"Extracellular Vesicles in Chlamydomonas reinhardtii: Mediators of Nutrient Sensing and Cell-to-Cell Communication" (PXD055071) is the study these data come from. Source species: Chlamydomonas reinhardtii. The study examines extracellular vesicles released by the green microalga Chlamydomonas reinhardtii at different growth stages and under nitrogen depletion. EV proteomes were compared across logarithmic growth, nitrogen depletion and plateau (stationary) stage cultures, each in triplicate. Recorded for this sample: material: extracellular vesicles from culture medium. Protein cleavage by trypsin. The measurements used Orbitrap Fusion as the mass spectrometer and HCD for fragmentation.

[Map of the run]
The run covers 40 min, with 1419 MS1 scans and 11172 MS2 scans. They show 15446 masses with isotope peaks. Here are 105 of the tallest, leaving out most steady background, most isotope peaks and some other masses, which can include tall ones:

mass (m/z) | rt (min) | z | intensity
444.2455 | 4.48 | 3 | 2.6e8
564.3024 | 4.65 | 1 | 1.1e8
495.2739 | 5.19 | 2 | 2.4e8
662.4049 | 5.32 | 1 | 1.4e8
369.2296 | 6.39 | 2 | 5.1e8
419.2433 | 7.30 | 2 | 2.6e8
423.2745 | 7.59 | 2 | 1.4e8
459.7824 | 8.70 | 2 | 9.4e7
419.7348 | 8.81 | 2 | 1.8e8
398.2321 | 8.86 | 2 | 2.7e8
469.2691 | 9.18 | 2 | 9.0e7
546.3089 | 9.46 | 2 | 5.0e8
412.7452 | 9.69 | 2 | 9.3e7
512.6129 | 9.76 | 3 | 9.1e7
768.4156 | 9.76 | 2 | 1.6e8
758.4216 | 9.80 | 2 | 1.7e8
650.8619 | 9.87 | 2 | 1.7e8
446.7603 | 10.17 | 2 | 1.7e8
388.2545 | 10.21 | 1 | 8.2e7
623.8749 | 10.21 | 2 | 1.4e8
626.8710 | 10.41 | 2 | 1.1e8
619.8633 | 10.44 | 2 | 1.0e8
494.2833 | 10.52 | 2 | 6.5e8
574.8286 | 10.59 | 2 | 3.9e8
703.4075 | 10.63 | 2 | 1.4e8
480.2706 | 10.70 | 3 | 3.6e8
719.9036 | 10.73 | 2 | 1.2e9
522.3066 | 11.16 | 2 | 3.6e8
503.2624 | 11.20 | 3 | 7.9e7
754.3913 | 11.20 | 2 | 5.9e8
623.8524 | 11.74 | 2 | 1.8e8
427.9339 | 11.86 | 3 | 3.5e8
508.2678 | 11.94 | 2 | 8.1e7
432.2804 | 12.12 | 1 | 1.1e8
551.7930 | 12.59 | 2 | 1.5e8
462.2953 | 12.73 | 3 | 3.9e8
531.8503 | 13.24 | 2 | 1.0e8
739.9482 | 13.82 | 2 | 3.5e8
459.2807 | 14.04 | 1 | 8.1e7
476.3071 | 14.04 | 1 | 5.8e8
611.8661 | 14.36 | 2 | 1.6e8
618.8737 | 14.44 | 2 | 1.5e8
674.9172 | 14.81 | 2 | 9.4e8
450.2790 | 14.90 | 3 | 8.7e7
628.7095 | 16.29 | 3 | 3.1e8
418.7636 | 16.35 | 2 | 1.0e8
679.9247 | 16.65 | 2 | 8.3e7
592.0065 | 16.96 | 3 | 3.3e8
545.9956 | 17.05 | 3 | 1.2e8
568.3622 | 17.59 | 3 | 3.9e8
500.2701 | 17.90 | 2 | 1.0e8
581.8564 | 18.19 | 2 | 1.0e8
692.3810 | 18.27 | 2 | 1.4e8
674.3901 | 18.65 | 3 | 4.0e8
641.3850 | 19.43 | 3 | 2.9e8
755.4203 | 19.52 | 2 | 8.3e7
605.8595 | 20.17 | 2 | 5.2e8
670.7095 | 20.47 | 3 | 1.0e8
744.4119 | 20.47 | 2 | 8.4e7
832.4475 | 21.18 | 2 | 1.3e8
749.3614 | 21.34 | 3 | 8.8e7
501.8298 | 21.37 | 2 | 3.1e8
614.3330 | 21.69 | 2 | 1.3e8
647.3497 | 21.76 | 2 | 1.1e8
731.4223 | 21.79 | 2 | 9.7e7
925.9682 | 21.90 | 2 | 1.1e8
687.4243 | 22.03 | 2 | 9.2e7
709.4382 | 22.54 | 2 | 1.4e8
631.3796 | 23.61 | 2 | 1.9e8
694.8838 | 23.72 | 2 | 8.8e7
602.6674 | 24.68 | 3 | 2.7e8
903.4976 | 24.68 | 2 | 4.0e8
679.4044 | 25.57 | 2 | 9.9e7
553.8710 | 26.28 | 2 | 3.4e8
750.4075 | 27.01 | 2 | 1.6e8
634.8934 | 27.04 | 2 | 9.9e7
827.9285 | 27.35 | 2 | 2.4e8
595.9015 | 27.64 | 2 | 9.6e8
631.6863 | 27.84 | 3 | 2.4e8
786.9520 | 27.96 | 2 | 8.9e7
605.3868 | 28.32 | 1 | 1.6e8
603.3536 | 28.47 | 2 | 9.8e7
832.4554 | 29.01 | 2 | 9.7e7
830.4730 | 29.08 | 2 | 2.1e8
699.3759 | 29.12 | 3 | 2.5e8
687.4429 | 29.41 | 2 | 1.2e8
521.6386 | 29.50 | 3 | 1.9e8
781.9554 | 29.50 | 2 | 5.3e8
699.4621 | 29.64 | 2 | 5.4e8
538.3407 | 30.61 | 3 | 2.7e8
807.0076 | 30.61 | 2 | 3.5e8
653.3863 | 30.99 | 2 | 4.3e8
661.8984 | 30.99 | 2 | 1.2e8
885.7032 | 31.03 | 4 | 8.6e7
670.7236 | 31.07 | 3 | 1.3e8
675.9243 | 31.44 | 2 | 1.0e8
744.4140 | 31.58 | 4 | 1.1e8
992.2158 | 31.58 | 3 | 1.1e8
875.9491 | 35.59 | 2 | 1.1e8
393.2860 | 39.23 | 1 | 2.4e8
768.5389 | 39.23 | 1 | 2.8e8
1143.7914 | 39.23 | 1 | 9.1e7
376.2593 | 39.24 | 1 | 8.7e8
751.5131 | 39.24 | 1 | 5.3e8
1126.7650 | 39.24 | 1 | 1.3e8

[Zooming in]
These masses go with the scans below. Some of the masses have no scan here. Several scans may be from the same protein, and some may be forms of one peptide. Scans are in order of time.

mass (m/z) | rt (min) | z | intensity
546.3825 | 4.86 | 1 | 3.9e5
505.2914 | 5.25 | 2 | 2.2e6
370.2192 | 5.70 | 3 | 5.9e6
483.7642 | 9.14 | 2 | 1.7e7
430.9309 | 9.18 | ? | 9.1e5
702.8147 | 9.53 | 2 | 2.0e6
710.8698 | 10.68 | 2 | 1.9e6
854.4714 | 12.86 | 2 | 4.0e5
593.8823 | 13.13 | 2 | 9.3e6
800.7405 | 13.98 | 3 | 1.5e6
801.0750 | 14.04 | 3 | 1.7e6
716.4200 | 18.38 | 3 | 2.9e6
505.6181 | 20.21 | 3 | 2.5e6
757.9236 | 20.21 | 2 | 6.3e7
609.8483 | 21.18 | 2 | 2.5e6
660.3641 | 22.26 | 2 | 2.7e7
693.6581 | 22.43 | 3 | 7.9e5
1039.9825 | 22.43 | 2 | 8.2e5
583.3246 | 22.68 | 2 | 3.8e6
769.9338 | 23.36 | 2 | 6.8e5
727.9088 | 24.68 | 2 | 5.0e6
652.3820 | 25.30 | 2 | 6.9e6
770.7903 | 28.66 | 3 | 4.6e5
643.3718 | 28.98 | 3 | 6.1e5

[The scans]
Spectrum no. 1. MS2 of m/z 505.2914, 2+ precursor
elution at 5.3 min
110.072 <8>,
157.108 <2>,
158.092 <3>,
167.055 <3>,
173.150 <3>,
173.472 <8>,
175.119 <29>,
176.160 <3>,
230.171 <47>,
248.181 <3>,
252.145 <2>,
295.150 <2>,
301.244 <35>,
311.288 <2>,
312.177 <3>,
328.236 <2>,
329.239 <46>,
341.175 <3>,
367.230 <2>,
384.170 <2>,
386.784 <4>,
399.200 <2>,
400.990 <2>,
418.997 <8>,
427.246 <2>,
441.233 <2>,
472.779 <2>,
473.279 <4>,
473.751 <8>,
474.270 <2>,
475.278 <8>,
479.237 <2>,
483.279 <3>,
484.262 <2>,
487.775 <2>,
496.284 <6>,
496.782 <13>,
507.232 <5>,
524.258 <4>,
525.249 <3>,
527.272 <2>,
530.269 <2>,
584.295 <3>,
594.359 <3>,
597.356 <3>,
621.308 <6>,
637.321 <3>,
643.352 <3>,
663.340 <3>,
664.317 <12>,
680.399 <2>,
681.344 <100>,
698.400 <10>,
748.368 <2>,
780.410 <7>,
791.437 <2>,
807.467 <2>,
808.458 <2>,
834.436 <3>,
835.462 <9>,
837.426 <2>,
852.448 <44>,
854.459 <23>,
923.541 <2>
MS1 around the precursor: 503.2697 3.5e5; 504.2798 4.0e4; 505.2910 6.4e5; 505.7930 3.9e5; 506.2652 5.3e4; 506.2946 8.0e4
Matches: {"[+229.1629]-VPGGGTHR": "secure"}
Source protein: Large ribosomal subunit protein uL4 C-terminal domain-containing protein (CHLRE_09g397697v5, A8J0I0)
Fragment assignments:
mz,ion
110.072,imm H
157.108,y1-H2O
158.092,y1-NH3
175.119,y1
230.171,intact tag
295.150,y2-NH3
301.244,a1
312.177,y2
329.239,b1
341.175,y7 2+
496.284,prec-H2O 2+
496.782,prec-NH3 2+
507.232,int PGGGTH
527.272,y5
584.295,y6
597.356,b5
664.317,y7-NH3
680.399,b6-H2O
681.344,y7
698.400,b6
807.467,a7
835.462,b7

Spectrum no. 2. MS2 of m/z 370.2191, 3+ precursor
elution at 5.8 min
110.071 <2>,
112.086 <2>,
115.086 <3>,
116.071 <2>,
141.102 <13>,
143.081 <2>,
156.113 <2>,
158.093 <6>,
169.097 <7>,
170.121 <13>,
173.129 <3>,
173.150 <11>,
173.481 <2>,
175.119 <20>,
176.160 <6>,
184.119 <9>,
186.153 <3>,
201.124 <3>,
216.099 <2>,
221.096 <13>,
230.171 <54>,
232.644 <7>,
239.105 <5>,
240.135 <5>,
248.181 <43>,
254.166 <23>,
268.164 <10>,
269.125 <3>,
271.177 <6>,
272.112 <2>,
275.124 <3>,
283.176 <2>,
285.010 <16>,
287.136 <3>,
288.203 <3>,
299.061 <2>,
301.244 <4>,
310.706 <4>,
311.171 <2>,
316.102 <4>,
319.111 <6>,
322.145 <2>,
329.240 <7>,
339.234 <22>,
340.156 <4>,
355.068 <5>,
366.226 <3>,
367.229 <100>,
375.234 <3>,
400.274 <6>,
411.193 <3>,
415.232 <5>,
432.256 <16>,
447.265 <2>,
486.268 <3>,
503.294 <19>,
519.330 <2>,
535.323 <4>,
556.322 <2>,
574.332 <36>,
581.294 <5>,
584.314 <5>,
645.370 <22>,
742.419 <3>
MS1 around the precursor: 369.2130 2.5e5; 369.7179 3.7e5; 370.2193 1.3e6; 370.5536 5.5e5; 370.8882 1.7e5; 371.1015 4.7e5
Matches: {"[+229.1629]-HPAAAGSLR": "secure"}
Source protein: Polycystin cation channel PKD1/PKD2 domain-containing protein (CHLRE_13g569550v5, A0A2K3CZJ6)
Fragment assignments:
mz,ion
110.071,imm H
112.086,imm R-NH3
115.086,int AA-CO
141.102,int PA-CO
143.081,int AA
158.093,y1-NH3
169.097,int PA
173.129,int SL-CO
175.119,y1
184.119,b1 2+
201.124,int SL
216.099,int AGS
230.171,intact tag
232.644,b2 2+
240.135,int PAA
268.164,b3 2+
271.177,y2-NH3
287.136,int AAGS
288.203,y2
311.171,int PAAA
339.234,a1
367.229,b1
375.234,y3
415.232,y4-NH3
432.256,y4
486.268,y5-NH3
503.294,y5
535.323,b3
556.322,y6-H2O
574.332,y6
645.370,y7
742.419,y8

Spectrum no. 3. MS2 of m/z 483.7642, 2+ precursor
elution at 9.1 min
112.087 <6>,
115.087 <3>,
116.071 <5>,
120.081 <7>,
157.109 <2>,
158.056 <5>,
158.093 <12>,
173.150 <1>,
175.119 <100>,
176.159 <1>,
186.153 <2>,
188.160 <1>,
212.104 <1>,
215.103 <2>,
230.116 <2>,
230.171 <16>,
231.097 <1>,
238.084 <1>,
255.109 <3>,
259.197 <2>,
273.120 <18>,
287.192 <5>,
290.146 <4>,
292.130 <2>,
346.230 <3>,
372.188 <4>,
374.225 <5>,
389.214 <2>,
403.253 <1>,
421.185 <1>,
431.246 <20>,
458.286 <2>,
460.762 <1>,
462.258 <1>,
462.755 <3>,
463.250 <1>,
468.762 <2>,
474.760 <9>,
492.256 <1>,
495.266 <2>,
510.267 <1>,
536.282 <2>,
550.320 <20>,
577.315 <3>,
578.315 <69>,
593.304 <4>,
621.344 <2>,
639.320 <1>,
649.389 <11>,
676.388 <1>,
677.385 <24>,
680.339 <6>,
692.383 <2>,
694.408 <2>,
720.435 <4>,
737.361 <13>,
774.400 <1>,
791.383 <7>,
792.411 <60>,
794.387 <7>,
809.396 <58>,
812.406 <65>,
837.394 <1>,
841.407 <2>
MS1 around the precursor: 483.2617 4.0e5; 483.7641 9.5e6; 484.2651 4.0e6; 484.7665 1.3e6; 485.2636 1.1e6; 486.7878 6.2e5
Matches: {"[+229.1629]-GSGFVDR": "secure"}
Source protein: Chitin-binding type-2 domain-containing protein (CHLRE_08g363100v5, A0A2K3DGN6)
Fragment assignments:
mz,ion
112.087,imm R-NH3
120.081,imm F
157.109,y1-H2O
158.093,y1-NH3
175.119,y1
215.103,int VD
230.171,intact tag
259.197,a1
273.120,y2-NH3
287.192,b1
290.146,y2
292.130,int SGF
346.230,a2
372.188,y3-NH3
374.225,b2
389.214,y3
403.253,a3
431.246,b3
474.760,prec-H2O 2+
536.282,y4
550.320,a4
578.315,b4
593.304,y5
649.389,a5
677.385,b5
680.339,y6
774.400,b6-H2O
792.411,b6

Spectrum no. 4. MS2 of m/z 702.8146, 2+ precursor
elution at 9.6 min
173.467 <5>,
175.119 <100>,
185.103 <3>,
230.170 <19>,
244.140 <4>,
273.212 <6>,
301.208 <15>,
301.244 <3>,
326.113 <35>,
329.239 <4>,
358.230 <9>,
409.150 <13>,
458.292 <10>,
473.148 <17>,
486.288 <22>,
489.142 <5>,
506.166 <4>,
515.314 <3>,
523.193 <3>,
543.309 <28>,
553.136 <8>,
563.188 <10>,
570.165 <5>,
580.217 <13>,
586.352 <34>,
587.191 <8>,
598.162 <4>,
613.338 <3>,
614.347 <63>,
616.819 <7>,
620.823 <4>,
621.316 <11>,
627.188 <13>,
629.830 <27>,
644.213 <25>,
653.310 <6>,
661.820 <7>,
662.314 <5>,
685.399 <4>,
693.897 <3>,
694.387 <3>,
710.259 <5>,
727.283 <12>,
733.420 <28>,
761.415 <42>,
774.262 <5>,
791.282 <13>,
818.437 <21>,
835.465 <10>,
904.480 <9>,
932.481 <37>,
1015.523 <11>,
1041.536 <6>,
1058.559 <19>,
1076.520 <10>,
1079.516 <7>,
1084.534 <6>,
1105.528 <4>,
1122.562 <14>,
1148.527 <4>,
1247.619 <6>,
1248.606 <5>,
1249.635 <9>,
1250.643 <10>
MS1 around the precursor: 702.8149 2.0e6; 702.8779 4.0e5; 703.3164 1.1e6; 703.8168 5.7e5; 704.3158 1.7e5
Matches: {"[+229.1629]-AGQGAFGNM[+15.9949]C[+47.9847]R": "probable"}
Source protein: Large ribosomal subunit protein uL4 C-terminal domain-containing protein (CHLRE_09g397697v5, A8J0I0)
Fragment assignments:
mz,ion
175.119,y1
230.170,intact tag
273.212,a1
301.208,b1
326.113,y2
358.230,b2
409.150,y3-CH4SO
458.292,a3
473.148,y3
486.288,b3
515.314,a4
523.193,y4-CH4SO
543.309,b4
570.165,y4-NH3
580.217,y5-CH4SO
586.352,a5
587.191,y4
614.347,b5
627.188,y5-NH3
644.213,y5
727.283,y6-CH4SO
733.420,a6
761.415,b6
774.262,y6-NH3
791.282,y6
818.437,b7
904.480,a8
932.481,b8
1015.523,b9-CH4SO
1079.516,b9

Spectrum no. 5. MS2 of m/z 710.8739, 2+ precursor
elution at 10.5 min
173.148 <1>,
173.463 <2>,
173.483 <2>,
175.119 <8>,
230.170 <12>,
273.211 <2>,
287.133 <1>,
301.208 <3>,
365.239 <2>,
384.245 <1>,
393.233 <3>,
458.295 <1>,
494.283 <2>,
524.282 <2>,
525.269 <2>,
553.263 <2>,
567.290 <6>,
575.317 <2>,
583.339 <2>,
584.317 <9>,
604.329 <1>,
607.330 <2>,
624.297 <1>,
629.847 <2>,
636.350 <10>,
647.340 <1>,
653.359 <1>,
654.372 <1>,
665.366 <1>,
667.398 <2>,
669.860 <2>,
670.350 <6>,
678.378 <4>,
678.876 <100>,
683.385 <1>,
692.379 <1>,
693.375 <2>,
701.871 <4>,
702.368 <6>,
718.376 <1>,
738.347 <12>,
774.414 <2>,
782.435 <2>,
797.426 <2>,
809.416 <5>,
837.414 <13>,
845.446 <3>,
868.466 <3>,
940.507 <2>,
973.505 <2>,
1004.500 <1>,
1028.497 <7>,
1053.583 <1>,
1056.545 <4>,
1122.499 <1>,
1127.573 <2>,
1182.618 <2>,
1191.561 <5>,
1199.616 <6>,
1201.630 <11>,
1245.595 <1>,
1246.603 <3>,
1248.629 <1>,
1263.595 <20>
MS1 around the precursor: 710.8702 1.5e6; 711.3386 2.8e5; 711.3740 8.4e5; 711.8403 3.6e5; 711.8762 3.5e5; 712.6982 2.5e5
Matches: {"[+229.1629]-AM[+15.9949]QAAQSALER": "probable"}
Source protein: Uncharacterized protein (CHLRE_03g144584v5, A0A2K3DV81)
Fragment assignments:
mz,ion
175.119,y1
230.170,intact tag
273.211,a1
287.133,y2-NH3
301.208,b1
384.245,b2-CH4SO
575.317,y5
583.339,b4-CH4SO
647.340,b4
678.876,prec-CH4SO 2+
701.871,prec-H2O 2+
702.368,prec-NH3 2+
718.376,b5
774.414,y7
782.435,b6-CH4SO
845.446,y8
940.507,b8-CH4SO
973.505,y9
1004.500,b8
1056.545,y10-CH4SO
Probably co-isolated: [+229.1629]-YC[+57.0215]ANVPPGSAR (2+, m/z 710.87): b2 553.263, y6 584.317, y7 683.385, b4 738.347, y8 797.426, b5 837.414, y9 868.466, y10 1028.497

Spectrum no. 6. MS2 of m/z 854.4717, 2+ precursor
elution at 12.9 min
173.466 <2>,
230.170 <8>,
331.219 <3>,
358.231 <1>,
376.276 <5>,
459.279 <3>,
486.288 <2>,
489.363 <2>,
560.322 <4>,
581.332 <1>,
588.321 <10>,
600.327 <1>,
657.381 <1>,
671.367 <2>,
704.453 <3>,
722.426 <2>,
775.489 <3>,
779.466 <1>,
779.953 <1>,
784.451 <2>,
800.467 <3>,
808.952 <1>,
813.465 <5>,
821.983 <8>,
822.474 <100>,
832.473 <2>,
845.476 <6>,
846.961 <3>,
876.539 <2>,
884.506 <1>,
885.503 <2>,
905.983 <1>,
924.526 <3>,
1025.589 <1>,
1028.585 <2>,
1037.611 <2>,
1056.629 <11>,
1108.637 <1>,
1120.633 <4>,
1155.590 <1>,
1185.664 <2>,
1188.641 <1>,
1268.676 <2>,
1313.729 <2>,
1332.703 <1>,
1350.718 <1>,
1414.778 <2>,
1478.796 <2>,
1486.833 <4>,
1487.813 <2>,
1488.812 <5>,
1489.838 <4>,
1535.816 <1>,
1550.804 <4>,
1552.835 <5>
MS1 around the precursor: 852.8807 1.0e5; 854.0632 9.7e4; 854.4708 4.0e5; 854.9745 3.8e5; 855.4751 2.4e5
Matches: {"[+229.1629]-TQEPM[+15.9949]TASQLK[+229.1629]": "secure"}
Source protein: DC-UbP/UBTD2 N-terminal domain-containing protein (CHLRE_12g538950v5, A0A2K3D5C8)
Fragment assignments:
mz,ion
230.170,intact tag
331.219,b1
376.276,y1
459.279,b2
489.363,y2
560.322,a3
588.321,b3
704.453,y4
775.489,y5
822.474,prec-CH4SO 2+
845.476,prec-H2O 2+
876.539,y6
1056.629,y8-CH4SO
1120.633,y8
1155.590,b9-CH4SO
1185.664,y9-CH4SO
1268.676,b10-CH4SO
1313.729,y10-CH4SO
Probably co-isolated: [+229.1629]-GAQNALTTTTGSK[+229.1629] (2+, m/z 854.49): b2 358.231, b3 486.288, b5 671.367, y5 722.426, b6 784.451, b7 885.503, y7 924.526, y8 1037.611, b10 1188.641, b12 1332.703

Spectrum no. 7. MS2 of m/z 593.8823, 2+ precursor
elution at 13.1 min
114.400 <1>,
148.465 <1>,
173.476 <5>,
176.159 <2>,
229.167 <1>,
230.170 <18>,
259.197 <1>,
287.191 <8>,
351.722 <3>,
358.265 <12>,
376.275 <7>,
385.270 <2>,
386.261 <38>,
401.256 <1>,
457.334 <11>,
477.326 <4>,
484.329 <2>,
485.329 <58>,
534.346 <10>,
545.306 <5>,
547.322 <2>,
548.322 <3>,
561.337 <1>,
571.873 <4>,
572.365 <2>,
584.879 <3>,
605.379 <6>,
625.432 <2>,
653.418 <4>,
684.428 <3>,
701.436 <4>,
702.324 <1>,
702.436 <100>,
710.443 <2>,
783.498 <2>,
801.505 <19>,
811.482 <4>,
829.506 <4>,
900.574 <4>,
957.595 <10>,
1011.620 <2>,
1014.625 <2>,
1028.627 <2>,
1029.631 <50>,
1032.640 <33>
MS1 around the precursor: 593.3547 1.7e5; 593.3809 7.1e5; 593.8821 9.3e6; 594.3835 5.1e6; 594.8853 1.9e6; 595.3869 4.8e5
Matches: {"[+229.1629]-GVVPAGTK[+229.1629]": "secure"}
Source protein: Chitin-binding type-2 domain-containing protein (CHLRE_08g363100v5, A0A2K3DGN6)
Fragment assignments:
mz,ion
230.170,intact tag
259.197,a1
287.191,b1
351.722,y5 2+
358.265,a2
376.275,y1
386.261,b2
401.256,y6 2+
457.334,a3
477.326,y2
485.329,b3
534.346,y3
584.879,prec-H2O 2+
605.379,y4
653.418,b5
684.428,y5-H2O
702.436,y5
710.443,b6
783.498,y6-H2O
801.505,y6
811.482,b7
900.574,y7

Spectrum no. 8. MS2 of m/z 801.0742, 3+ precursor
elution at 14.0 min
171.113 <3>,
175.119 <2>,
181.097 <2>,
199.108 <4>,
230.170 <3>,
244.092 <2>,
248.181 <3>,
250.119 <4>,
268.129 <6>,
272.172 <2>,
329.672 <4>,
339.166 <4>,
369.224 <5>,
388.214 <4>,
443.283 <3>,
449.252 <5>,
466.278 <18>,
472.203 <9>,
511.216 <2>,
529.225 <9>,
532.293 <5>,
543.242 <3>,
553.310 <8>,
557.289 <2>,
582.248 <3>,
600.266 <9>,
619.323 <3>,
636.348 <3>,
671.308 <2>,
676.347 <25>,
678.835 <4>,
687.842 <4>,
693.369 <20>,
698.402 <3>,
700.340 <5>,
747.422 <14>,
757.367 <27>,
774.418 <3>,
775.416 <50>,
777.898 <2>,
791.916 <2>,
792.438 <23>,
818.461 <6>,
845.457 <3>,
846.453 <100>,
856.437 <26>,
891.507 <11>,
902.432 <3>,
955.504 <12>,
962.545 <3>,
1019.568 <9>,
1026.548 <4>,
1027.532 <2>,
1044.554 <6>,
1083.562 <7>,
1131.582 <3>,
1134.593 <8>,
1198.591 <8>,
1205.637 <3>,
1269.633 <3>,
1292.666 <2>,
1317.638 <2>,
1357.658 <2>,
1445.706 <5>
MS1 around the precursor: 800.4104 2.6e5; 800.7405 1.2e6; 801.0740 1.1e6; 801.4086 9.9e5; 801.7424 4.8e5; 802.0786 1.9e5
Matches: {"[+229.1629]-SSQSGVAPTSADGAVVGM[+15.9949]SPPPR selected as M+1": "secure"}
Source protein: Polycystin cation channel PKD1/PKD2 domain-containing protein (CHLRE_13g569550v5, A0A2K3CZJ6)
Fragment assignments:
mz,ion
171.113,int VA
175.119,y1
181.097,int PT-H2O
199.108,int PT
230.170,intact tag
244.092,int ADG
272.172,y2
369.224,y3
449.252,y4-NH3
466.278,y4
472.203,int PTSAD
529.225,int PTSADG
532.293,b3
553.310,y5
619.323,b4
636.348,y6-CH4SO
676.347,b5
678.835,y14 2+
693.369,y7-CH4SO
700.340,y6
747.422,a6
757.367,y7
775.416,b6
792.438,y8-CH4SO
818.461,a7
846.453,b7
856.437,y8
891.507,y9-CH4SO
955.504,y9
962.545,y10-CH4SO
1019.568,y11-CH4SO
1026.548,y10
1027.532,b9-NH3
1044.554,b9
1083.562,y11
1131.582,b10
1134.593,y12-CH4SO
1198.591,y12
1269.633,y13
1292.666,y14-CH4SO
1317.638,b12
1445.706,b14

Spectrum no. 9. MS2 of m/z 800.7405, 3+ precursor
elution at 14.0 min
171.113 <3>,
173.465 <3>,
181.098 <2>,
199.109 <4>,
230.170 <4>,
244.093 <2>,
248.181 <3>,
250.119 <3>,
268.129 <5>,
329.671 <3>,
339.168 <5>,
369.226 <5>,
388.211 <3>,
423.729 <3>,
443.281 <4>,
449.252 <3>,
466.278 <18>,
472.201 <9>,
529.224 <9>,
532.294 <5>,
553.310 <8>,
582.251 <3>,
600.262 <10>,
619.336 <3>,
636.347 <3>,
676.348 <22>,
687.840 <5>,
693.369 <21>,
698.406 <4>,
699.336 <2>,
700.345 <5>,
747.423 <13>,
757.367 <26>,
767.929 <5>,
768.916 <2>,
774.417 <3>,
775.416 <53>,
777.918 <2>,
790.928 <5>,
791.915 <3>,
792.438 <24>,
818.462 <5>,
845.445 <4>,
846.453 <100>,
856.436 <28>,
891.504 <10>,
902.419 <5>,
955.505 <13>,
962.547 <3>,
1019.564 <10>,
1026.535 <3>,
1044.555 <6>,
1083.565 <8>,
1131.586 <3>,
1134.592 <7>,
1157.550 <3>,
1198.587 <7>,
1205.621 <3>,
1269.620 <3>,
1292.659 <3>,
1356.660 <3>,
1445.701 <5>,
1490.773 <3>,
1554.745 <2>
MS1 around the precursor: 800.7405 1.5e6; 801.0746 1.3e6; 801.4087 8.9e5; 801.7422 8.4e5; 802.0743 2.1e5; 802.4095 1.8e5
Matches: {"[+229.1629]-SSQSGVAPTSADGAVVGM[+15.9949]SPPPR": "secure"}
Source protein: Polycystin cation channel PKD1/PKD2 domain-containing protein (CHLRE_13g569550v5, A0A2K3CZJ6)
Fragment assignments:
mz,ion
171.113,int VA
181.098,int PT-H2O
199.109,int PT
230.170,intact tag
244.093,int ADG
369.226,y3
449.252,y4-NH3
466.278,y4
472.201,int PTSAD
529.224,int PTSADG
532.294,b3
553.310,y5
636.347,y6-CH4SO
676.348,b5
693.369,y7-CH4SO
700.345,y6
747.423,a6
757.367,y7
775.416,b6
792.438,y8-CH4SO
818.462,a7
846.453,b7
856.436,y8
891.504,y9-CH4SO
955.505,y9
962.547,y10-CH4SO
1019.564,y11-CH4SO
1026.535,y10
1044.555,b9
1083.565,y11
1131.586,b10
1134.592,y12-CH4SO
1198.587,y12
1269.620,y13
1292.659,y14-CH4SO
1356.660,y14
1445.701,b14

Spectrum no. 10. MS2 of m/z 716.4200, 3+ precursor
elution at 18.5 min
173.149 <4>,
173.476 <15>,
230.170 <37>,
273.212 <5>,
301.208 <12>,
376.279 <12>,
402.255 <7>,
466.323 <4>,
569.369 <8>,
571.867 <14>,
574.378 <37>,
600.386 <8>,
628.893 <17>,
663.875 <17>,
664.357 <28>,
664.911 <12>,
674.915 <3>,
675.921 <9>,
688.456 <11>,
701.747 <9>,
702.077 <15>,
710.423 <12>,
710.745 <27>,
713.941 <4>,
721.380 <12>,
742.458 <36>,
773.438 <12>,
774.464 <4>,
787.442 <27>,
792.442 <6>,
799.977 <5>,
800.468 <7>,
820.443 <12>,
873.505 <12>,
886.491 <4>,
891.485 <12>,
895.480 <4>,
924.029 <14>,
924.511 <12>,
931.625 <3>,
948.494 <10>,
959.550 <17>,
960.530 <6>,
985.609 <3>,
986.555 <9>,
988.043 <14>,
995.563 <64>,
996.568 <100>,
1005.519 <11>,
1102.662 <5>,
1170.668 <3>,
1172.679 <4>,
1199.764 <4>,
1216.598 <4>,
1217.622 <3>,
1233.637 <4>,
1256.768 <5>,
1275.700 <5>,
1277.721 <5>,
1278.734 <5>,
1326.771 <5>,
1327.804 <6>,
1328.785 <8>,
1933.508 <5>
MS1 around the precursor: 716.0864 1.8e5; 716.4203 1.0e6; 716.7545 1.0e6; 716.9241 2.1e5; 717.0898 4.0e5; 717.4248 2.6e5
Matches: {"[+229.1629]-ATFDGVAGGPNK[+229.1629]PTK[+229.1629]": "secure"}
Source protein: DC-UbP/UBTD2 N-terminal domain-containing protein (CHLRE_12g538950v5, A0A2K3D5C8)
Fragment assignments:
mz,ion
230.170,intact tag
273.212,a1
301.208,b1
376.279,y1
402.255,b2
466.323,y4 2+
571.867,y6 2+
574.378,y3
600.386,y7 2+
628.893,y8 2+
664.357,b4
710.423,prec-H2O 3+
710.745,prec-NH3 3+
713.941,y10 2+
721.380,b5
742.458,y11 2+
787.442,b12 2+
799.977,y12 2+
820.443,b6
873.505,y13 2+
886.491,b14 2+
891.485,b7
924.029,y14 2+
931.625,y4
948.494,b8
1005.519,b9
1199.764,y7
1216.598,b11
1256.768,y8
1327.804,y9

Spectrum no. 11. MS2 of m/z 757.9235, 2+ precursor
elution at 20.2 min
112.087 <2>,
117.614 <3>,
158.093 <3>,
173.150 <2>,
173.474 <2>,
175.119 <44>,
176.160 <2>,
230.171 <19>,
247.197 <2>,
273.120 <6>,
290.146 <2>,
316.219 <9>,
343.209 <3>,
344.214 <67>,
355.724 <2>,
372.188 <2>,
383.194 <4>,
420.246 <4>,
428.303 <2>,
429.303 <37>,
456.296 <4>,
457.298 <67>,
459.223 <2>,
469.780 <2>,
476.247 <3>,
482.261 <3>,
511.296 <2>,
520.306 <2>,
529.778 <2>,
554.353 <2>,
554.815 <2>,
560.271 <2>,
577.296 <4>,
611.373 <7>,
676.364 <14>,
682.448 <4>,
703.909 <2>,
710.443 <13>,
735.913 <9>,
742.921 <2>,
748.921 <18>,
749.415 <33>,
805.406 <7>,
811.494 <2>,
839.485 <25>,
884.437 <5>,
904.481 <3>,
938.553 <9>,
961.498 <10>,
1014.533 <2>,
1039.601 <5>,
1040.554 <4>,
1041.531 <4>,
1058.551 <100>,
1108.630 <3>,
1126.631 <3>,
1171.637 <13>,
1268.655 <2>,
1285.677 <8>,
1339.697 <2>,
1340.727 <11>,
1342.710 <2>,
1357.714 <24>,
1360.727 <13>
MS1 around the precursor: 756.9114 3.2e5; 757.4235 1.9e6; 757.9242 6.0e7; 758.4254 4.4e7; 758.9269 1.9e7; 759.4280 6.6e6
Matches: {"[+229.1629]-NLPGVEVTSVDR": "secure"}
Source protein: Large ribosomal subunit protein uL4 C-terminal domain-containing protein (CHLRE_09g397697v5, A8J0I0)
Fragment assignments:
mz,ion
112.087,imm R-NH3
158.093,y1-NH3
175.119,y1
230.171,intact tag
273.120,y2-NH3
290.146,y2
316.219,a1
344.214,b1
372.188,y3-NH3
383.194,int PGVE
429.303,a2
457.298,b2
459.223,y4-NH3
476.247,y4
482.261,int PGVEV
529.778,y10 2+
554.353,b3
560.271,y5-NH3
577.296,y5
611.373,b4
676.364,y6
682.448,a5
710.443,b5
748.921,prec-H2O 2+
749.415,prec-NH3 2+
805.406,y7
811.494,a6
839.485,b6
904.481,y8
938.553,b7
961.498,y9
1039.601,b8
1041.531,y10-NH3
1058.551,y10
1108.630,b9-H2O
1126.631,b9
1171.637,y11
1340.727,b11

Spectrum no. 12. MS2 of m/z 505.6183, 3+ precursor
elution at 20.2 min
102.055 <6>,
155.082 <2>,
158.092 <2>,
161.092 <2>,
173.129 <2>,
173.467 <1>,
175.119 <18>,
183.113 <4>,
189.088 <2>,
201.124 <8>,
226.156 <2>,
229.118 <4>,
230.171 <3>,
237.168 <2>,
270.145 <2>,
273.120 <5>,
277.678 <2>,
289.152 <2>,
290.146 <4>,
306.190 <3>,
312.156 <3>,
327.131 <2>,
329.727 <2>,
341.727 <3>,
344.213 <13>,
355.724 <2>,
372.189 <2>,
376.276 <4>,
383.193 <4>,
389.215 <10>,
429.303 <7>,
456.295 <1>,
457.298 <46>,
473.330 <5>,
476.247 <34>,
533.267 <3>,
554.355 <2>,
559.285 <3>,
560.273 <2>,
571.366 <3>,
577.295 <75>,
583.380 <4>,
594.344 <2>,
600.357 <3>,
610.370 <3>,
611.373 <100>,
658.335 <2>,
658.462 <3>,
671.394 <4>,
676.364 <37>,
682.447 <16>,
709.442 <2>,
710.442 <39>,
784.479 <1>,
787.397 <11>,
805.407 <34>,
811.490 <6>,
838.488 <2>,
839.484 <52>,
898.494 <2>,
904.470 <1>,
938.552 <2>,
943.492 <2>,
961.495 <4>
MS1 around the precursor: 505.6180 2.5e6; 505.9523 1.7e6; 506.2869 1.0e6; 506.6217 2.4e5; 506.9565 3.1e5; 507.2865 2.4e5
Same neutral mass as scan 11, at another charge and at about the same time. The peaks in common include scan 11's y1, y2, y4, y5, y6, y7, y8 and y9.
Matches: {"[+229.1629]-NLPGVEVTSVDR": "secure"}
Source protein: Large ribosomal subunit protein uL4 C-terminal domain-containing protein (CHLRE_09g397697v5, A8J0I0)
Fragment assignments:
mz,ion
102.055,imm E
155.082,int PG
158.092,y1-NH3
161.092,int TS-CO
173.129,int VT-CO
175.119,y1
183.113,int VT-H2O
189.088,int TS
201.124,int VT
229.118,int VE
230.171,intact tag
273.120,y2-NH3
289.152,y5 2+
290.146,y2
344.213,b1
372.189,y3-NH3
383.193,int PGVE
389.215,y3
429.303,a2
457.298,b2
476.247,y4
554.355,b3
559.285,y5-H2O
560.273,y5-NH3
577.295,y5
583.380,a4
594.344,b4-NH3
611.373,b4
676.364,y6
682.447,a5
710.442,b5
787.397,y7-H2O
805.407,y7
811.490,a6
839.484,b6
904.470,y8
938.552,b7
943.492,y9-H2O
961.495,y9

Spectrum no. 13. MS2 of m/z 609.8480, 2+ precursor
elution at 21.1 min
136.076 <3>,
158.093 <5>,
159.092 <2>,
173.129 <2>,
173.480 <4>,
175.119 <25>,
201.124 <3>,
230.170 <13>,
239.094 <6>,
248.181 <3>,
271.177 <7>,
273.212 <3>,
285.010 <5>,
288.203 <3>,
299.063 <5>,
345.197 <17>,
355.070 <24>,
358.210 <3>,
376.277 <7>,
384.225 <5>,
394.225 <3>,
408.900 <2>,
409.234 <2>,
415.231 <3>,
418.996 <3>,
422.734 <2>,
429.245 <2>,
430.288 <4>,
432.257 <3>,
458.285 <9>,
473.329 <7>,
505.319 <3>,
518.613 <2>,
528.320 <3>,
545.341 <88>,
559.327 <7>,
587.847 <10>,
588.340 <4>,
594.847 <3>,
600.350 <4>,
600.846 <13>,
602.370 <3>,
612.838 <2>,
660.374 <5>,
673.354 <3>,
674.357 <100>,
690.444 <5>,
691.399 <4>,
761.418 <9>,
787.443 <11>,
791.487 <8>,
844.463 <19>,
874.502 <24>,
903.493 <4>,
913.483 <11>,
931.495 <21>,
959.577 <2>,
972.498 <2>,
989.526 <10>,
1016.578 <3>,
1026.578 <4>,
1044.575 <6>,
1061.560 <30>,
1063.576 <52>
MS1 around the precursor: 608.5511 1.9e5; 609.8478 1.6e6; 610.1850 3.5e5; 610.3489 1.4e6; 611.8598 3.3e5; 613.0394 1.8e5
Matches: {"[+229.1629]-DITDIGSLR": "secure"}
Source protein: Kinesin-like protein FLA10 (FLA10, P46869)
Fragment assignments:
mz,ion
158.093,y1-NH3
173.129,int SL-CO
175.119,y1
201.124,int SL
230.170,intact tag
271.177,y2-NH3
288.203,y2
345.197,b1
358.210,y3-NH3
415.231,y4-NH3
429.245,y8-NH3 2+
430.288,a2
432.257,y4
458.285,b2
528.320,y5-NH3
545.341,y5
559.327,b3
600.846,prec-H2O 2+
660.374,y6
674.357,b4
761.418,y7
787.443,b5
844.463,b6
874.502,y8
913.483,b7-H2O
931.495,b7
1016.578,a8
1026.578,b8-H2O
1044.575,b8

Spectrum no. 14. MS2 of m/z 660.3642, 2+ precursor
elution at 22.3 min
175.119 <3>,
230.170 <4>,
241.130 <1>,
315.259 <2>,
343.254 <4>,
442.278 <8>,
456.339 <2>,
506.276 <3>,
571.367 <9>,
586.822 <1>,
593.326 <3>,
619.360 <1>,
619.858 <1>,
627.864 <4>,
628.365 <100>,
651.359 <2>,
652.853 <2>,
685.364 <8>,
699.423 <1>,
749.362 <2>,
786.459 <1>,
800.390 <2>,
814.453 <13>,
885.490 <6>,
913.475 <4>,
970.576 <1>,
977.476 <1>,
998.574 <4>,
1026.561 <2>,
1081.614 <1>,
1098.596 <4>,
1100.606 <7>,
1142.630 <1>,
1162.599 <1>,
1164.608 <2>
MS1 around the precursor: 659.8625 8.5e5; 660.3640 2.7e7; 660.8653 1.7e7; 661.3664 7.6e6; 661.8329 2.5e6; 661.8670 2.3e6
Matches: {"[+229.1629]-LLDGADALM[+15.9949]R": "secure"}
Source protein: Polycystin cation channel PKD1/PKD2 domain-containing protein (CHLRE_13g569550v5, A0A2K3CZJ6)
Fragment assignments:
mz,ion
175.119,y1
230.170,intact tag
315.259,a1
343.254,b1
442.278,y4-CH4SO
456.339,b2
506.276,y4
571.367,b3
628.365,prec-CH4SO 2+
651.359,prec-H2O 2+
685.364,y7-CH4SO
699.423,b5
749.362,y7
786.459,a6
800.390,y8-CH4SO
814.453,b6
885.490,b7
913.475,y9-CH4SO
970.576,a8
977.476,y9
998.574,b8
1081.614,b9-CH4SO

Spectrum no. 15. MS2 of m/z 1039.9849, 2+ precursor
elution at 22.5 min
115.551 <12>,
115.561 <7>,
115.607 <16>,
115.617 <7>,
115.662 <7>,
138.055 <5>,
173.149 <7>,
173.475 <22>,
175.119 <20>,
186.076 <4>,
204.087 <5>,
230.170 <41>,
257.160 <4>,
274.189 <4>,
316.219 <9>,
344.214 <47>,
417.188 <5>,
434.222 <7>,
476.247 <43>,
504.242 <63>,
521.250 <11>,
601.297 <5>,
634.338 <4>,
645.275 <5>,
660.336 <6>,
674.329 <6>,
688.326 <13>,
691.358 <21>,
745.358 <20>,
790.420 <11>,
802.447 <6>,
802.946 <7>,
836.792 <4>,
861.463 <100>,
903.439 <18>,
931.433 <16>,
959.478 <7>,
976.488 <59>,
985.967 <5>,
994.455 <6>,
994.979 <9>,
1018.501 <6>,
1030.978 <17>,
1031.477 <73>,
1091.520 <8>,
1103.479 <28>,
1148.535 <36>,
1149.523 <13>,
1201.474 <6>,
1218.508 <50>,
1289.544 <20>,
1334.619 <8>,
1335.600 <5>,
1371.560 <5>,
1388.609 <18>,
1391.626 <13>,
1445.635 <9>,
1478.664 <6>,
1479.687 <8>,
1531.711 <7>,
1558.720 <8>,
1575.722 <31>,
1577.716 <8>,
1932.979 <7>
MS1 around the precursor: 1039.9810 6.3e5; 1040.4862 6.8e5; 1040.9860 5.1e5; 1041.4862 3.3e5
Matches: {"[+229.1629]-NC[+57.0215]PSGWGDDAVGLSC[+57.0215]VR": "secure"}
Source protein: Chitin-binding type-2 domain-containing protein (CHLRE_08g363100v5, A0A2K3DGN6)
Fragment assignments:
mz,ion
175.119,y1
230.170,intact tag
257.160,y2-NH3
274.189,y2
316.219,a1
344.214,b1
417.188,y3-NH3
434.222,y3
476.247,a2
504.242,b2
521.250,y4
601.297,b3
634.338,y5
660.336,a4
674.329,y6-NH3
688.326,b4
691.358,y6
745.358,b5
790.420,y7
861.463,y8
903.439,a6
931.433,b6
976.488,y9
1030.978,prec-H2O 2+
1031.477,prec-NH3 2+
1091.520,y10
1103.479,b8
1148.535,y11
1201.474,b9-NH3
1218.508,b9
1289.544,b10
1334.619,y12
1388.609,b11
1391.626,y13
1445.635,b12
1478.664,y14
1558.720,b13
1575.722,y15

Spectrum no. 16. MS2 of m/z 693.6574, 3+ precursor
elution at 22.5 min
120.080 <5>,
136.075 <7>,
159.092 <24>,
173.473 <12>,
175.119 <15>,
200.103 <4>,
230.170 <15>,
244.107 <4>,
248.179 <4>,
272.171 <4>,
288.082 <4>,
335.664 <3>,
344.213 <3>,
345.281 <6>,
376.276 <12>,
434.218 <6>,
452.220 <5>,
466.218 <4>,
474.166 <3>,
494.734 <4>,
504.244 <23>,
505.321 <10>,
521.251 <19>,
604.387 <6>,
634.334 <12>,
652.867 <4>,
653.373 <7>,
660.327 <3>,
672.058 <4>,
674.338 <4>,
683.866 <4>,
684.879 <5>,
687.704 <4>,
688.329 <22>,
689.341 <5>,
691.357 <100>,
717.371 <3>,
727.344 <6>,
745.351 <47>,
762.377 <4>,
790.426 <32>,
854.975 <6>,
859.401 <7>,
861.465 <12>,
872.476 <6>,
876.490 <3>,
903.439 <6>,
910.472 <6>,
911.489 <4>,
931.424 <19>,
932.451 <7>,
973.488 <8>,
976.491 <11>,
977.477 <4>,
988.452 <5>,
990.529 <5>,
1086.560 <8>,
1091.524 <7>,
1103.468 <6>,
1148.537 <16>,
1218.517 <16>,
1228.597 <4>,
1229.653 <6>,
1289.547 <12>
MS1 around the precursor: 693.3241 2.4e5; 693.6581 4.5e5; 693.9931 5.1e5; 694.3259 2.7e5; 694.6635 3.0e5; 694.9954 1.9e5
The same neutral mass as scan 15, at another charge and at about the same time. Shared peaks include scan 15's y4, y5, y6, y7, y8, y9, y10 and y11.
Matches: {"[+229.1629]-NC[+57.0215]PSGWGDDAVGLSC[+57.0215]VR": "secure"}
Source protein: Chitin-binding type-2 domain-containing protein (CHLRE_08g363100v5, A0A2K3DGN6)
Fragment assignments:
mz,ion
159.092,imm W
175.119,y1
230.170,intact tag
244.107,int GW
288.082,int GDD
344.213,b1
434.218,y3
474.166,int WGDD
504.244,b2
521.251,y4
634.334,y5
688.329,b4
691.357,y6
727.344,b5-H2O
745.351,b5
790.426,y7
861.465,y8
903.439,a6
931.424,b6
976.491,y9
988.452,b7
1091.524,y10
1148.537,y11
1218.517,b9
1289.547,b10

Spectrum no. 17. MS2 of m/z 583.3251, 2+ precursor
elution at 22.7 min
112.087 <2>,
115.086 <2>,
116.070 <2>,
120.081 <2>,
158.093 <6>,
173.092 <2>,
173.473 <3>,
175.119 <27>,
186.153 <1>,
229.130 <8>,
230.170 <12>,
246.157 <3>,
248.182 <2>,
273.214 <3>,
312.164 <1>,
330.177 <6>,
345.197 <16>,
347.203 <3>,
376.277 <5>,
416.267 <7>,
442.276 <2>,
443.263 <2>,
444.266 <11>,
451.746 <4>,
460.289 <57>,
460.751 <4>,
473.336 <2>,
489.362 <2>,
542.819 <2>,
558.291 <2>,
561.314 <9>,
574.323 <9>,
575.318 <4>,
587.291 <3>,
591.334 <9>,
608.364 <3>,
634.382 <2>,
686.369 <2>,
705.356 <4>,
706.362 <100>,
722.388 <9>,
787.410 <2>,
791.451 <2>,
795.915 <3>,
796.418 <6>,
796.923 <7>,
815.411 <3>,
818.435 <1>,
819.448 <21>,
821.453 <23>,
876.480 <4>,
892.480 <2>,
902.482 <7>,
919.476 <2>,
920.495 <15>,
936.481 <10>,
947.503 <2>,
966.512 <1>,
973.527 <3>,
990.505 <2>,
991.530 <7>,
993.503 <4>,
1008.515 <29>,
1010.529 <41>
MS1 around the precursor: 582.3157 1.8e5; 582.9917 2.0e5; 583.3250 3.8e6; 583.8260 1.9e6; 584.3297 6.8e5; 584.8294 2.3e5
Matches: {"[+229.1629]-DVFDITAR": "secure"}
Source protein: Kinesin-like protein FLA10 (FLA10, P46869)
Fragment assignments:
mz,ion
112.087,imm R-NH3
120.081,imm F
158.093,y1-NH3
173.092,int TA
175.119,y1
229.130,y2-NH3
230.170,intact tag
246.157,y2
330.177,y3-NH3
345.197,b1
347.203,y3
416.267,a2
442.276,y4-H2O
443.263,y4-NH3
444.266,b2
460.289,y4
558.291,y5-NH3
574.323,prec-H2O 2+
575.318,y5
591.334,b3
705.356,y6-NH3
706.362,b4
722.388,y6
791.451,a5
819.448,b5
821.453,y7
902.482,b6-H2O
920.495,b6
973.527,b7-H2O
991.530,b7

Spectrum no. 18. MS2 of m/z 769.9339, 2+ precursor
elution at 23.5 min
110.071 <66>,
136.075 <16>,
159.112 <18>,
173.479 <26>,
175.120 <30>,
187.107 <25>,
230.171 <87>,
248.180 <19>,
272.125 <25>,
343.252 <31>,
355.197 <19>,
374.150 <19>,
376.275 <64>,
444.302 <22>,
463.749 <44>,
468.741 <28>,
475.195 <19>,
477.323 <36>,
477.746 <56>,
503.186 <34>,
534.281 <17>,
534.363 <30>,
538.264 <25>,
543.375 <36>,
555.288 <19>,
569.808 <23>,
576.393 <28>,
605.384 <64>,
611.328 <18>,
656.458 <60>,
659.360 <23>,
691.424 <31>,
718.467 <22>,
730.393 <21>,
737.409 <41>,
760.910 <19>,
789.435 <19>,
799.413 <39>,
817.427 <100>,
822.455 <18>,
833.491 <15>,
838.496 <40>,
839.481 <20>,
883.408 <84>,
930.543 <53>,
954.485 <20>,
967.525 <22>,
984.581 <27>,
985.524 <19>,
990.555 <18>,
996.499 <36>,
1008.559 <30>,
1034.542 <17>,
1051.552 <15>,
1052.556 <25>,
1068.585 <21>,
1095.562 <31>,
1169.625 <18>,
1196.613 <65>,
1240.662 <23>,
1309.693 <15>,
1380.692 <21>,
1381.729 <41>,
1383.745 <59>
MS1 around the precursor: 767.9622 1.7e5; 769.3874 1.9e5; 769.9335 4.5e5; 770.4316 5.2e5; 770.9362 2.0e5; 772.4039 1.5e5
Matches: {"[+229.1629]-LTVLPAC[+57.0215]PPGER": "secure"}
Source protein: Polycystin cation channel PKD1/PKD2 domain-containing protein (CHLRE_13g569550v5, A0A2K3CZJ6)
Fragment assignments:
mz,ion
175.120,y1
230.171,intact tag
343.252,b1
444.302,b2
538.264,y5-NH3
543.375,b3
555.288,y5
656.458,b4
883.408,y8
984.581,b7
996.499,y9
1095.562,y10
1196.613,y11

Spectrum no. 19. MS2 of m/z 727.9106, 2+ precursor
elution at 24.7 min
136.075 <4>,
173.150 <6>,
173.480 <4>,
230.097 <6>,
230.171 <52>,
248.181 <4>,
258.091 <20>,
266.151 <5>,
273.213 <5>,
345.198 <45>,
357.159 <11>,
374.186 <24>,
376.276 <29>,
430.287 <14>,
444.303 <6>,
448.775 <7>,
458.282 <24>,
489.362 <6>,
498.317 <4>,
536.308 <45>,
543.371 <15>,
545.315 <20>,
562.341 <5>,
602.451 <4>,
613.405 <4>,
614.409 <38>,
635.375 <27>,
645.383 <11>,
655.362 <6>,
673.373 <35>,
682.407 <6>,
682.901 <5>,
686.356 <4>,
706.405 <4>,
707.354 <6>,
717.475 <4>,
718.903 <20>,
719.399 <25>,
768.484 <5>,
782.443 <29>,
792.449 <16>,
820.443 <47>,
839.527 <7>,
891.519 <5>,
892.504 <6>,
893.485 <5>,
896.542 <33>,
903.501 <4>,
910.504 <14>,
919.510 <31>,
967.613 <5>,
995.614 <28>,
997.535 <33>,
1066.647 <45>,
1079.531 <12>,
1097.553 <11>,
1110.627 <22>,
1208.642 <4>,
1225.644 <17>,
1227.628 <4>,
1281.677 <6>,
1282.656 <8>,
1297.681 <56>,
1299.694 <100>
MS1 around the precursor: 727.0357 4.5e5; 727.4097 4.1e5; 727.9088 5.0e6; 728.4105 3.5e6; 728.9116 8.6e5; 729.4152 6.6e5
Matches: {"[+229.1629]-DLSQFVC[+57.0215]K[+229.1629]": "secure"}
Source protein: Kinesin-like protein FLA10 (FLA10, P46869)
Fragment assignments:
mz,ion
230.171,intact tag
345.198,b1
376.276,y1
430.287,a2
458.282,b2
536.308,y2
545.315,b3
635.375,y3
655.362,b4-H2O
673.373,b4
718.903,prec-H2O 2+
719.399,prec-NH3 2+
782.443,y4
792.449,a5
820.443,b5
891.519,a6
893.485,y5-NH3
910.504,y5
919.510,b6
997.535,y6
1079.531,b7
1110.627,y7

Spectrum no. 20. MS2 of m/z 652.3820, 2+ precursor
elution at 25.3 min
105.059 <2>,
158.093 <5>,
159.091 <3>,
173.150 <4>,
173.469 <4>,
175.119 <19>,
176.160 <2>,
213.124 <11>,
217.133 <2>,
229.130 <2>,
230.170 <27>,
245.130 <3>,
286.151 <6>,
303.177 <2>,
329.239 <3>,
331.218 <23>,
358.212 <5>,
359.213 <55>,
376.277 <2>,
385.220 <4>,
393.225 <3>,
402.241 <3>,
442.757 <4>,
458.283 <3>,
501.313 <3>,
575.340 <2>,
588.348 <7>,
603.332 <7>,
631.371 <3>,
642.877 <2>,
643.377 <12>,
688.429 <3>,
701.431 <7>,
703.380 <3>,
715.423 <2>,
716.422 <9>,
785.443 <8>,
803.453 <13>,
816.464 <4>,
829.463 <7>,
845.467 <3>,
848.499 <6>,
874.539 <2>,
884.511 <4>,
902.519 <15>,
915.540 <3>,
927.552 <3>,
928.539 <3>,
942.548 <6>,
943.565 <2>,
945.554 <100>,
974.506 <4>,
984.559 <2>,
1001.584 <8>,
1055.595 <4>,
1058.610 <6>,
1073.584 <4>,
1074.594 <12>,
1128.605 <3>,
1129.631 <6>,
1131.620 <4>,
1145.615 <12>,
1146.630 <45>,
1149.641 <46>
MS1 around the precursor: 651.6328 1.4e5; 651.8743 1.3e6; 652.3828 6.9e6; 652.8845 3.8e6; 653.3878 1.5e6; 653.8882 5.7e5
Matches: {"[+229.1629]-EPFISVVGAR": "secure"}
Source protein: Chitin-binding type-2 domain-containing protein (CHLRE_08g363100v5, A0A2K3DGN6)
Fragment assignments:
mz,ion
158.093,y1-NH3
175.119,y1
217.133,int PF-CO
229.130,y2-NH3
230.170,intact tag
245.130,int PF
286.151,y3-NH3
303.177,y3
331.218,a1
358.212,int PFI
359.213,b1
385.220,y4-NH3
402.241,y4
501.313,y5
575.340,a3
588.348,y6
603.332,b3
643.377,prec-H2O 2+
688.429,a4
701.431,y7
716.422,b4
785.443,b5-H2O
803.453,b5
848.499,y8
884.511,b6-H2O
902.519,b6
927.552,y9-H2O
945.554,y9
1001.584,b7
1058.610,b8
1129.631,b9
Probably co-isolated: [+229.1629]-VEISGNLWR (2+, m/z 651.87): b2 458.283, b5 715.423, b6 829.463, y7 845.467, b7 942.548, y8 974.506

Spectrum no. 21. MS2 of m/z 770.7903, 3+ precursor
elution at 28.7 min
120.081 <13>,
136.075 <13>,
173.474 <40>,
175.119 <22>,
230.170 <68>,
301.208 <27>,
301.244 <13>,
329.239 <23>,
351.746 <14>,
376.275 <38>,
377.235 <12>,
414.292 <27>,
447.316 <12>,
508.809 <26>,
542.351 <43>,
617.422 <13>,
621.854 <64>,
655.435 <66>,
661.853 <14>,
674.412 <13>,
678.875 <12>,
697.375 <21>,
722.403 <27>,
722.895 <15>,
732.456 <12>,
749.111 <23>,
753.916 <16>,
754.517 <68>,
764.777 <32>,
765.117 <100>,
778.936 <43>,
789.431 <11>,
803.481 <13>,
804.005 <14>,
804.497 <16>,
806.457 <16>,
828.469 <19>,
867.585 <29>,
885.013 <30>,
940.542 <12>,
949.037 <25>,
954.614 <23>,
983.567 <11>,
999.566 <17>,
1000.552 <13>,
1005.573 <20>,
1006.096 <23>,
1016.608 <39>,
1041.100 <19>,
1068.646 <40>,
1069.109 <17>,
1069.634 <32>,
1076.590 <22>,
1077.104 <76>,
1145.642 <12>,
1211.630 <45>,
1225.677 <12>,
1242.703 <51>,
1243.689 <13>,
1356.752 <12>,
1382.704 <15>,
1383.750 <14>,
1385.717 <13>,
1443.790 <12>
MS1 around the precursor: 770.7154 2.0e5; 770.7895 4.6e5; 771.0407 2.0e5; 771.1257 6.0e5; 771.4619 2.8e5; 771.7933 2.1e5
Matches: {"[+229.1629]-ALQLVLSNPEGGAELGK[+229.1629]R": "secure"}
Source protein: Calx-beta domain-containing protein (CHLRE_11g479600v5, A0A2K3D8M1)
Fragment assignments:
mz,ion
175.119,y1
230.170,intact tag
301.208,b1
351.746,y4 2+
414.292,b2
508.809,y8 2+
542.351,b3
621.854,y10 2+
655.435,b4
678.875,y11 2+
765.117,prec-NH3 3+
778.936,y13 2+
828.469,y14 2+
867.585,b6
885.013,y15 2+
949.037,y16 2+
954.614,b7
1005.573,y17 2+
1016.608,y8
1145.642,y9
1225.677,y10-NH3
1242.703,y10
1356.752,y11
1443.790,y12

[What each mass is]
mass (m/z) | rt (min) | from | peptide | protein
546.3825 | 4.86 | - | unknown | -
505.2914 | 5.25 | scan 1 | [+229.1629]-VPGGGTHR | Large ribosomal subunit protein uL4 C-terminal domain-containing protein (A8J0I0)
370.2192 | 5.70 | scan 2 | [+229.1629]-HPAAAGSLR | Polycystin cation channel PKD1/PKD2 domain-containing protein (A0A2K3CZJ6)
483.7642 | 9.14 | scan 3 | [+229.1629]-GSGFVDR | Chitin-binding type-2 domain-containing protein (A0A2K3DGN6)
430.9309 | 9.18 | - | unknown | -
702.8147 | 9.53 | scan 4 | [+229.1629]-AGQGAFGNM[+15.9949]C[+47.9847]R | Large ribosomal subunit protein uL4 C-terminal domain-containing protein (A8J0I0)
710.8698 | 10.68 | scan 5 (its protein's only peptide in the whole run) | [+229.1629]-AM[+15.9949]QAAQSALER | Uncharacterized protein (A0A2K3DV81) (rests on one peptide)
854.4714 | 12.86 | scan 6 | [+229.1629]-TQEPM[+15.9949]TASQLK[+229.1629] | DC-UbP/UBTD2 N-terminal domain-containing protein (A0A2K3D5C8)
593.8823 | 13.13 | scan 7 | [+229.1629]-GVVPAGTK[+229.1629] | Chitin-binding type-2 domain-containing protein (A0A2K3DGN6)
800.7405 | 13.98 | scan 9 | [+229.1629]-SSQSGVAPTSADGAVVGM[+15.9949]SPPPR | Polycystin cation channel PKD1/PKD2 domain-containing protein (A0A2K3CZJ6)
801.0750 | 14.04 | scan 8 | [+229.1629]-SSQSGVAPTSADGAVVGM[+15.9949]SPPPR selected as M+1 | Polycystin cation channel PKD1/PKD2 domain-containing protein (A0A2K3CZJ6)
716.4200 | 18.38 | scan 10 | [+229.1629]-ATFDGVAGGPNK[+229.1629]PTK[+229.1629] | DC-UbP/UBTD2 N-terminal domain-containing protein (A0A2K3D5C8)
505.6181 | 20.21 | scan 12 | [+229.1629]-NLPGVEVTSVDR | Large ribosomal subunit protein uL4 C-terminal domain-containing protein (A8J0I0)
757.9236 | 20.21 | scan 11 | [+229.1629]-NLPGVEVTSVDR | Large ribosomal subunit protein uL4 C-terminal domain-containing protein (A8J0I0)
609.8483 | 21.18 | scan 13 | [+229.1629]-DITDIGSLR | FLA10
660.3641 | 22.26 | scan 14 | [+229.1629]-LLDGADALM[+15.9949]R | Polycystin cation channel PKD1/PKD2 domain-containing protein (A0A2K3CZJ6)
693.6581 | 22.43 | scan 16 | [+229.1629]-NC[+57.0215]PSGWGDDAVGLSC[+57.0215]VR | Chitin-binding type-2 domain-containing protein (A0A2K3DGN6)
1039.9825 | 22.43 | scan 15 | [+229.1629]-NC[+57.0215]PSGWGDDAVGLSC[+57.0215]VR | Chitin-binding type-2 domain-containing protein (A0A2K3DGN6)
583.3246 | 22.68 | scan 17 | [+229.1629]-DVFDITAR | FLA10
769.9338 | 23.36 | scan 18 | [+229.1629]-LTVLPAC[+57.0215]PPGER | Polycystin cation channel PKD1/PKD2 domain-containing protein (A0A2K3CZJ6)
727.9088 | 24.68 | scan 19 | [+229.1629]-DLSQFVC[+57.0215]K[+229.1629] | FLA10
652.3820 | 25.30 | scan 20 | [+229.1629]-EPFISVVGAR | Chitin-binding type-2 domain-containing protein (A0A2K3DGN6)
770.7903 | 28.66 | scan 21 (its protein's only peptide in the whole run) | [+229.1629]-ALQLVLSNPEGGAELGK[+229.1629]R | Calx-beta domain-containing protein (A0A2K3D8M1) (rests on one peptide)
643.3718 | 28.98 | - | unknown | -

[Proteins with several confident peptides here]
- Scans 1, 4, 11 and 12: 3 peptides of Large ribosomal subunit protein uL4 C-terminal domain-containing protein (CHLRE_09g397697v5, A8J0I0). These scans cover residues 79-97 and 223-234 of its 410 residues.
- Scans 2, 8, 9, 14 and 18: 4 peptides of Polycystin cation channel PKD1/PKD2 domain-containing protein (CHLRE_13g569550v5, A0A2K3CZJ6). These scans cover residues 984-992, 1807-1818, 3723-3732 and 4112-4134 of its 4408 residues.
- Scans 3, 7, 15, 16 and 20: 4 peptides of Chitin-binding type-2 domain-containing protein (CHLRE_08g363100v5, A0A2K3DGN6). These scans cover residues 532-541, 546-553, 1070-1076 and 1162-1178 of its 1838 residues.
- Scans 6 and 10: 2 peptides of DC-UbP/UBTD2 N-terminal domain-containing protein (CHLRE_12g538950v5, A0A2K3D5C8). These scans cover residues 16-30 and 39-49 of its 127 residues.
- Scans 13, 17 and 19: 3 peptides of Kinesin-like protein FLA10 (FLA10, P46869). These scans cover residues 72-79, 180-187 and 741-749 of its 786 residues.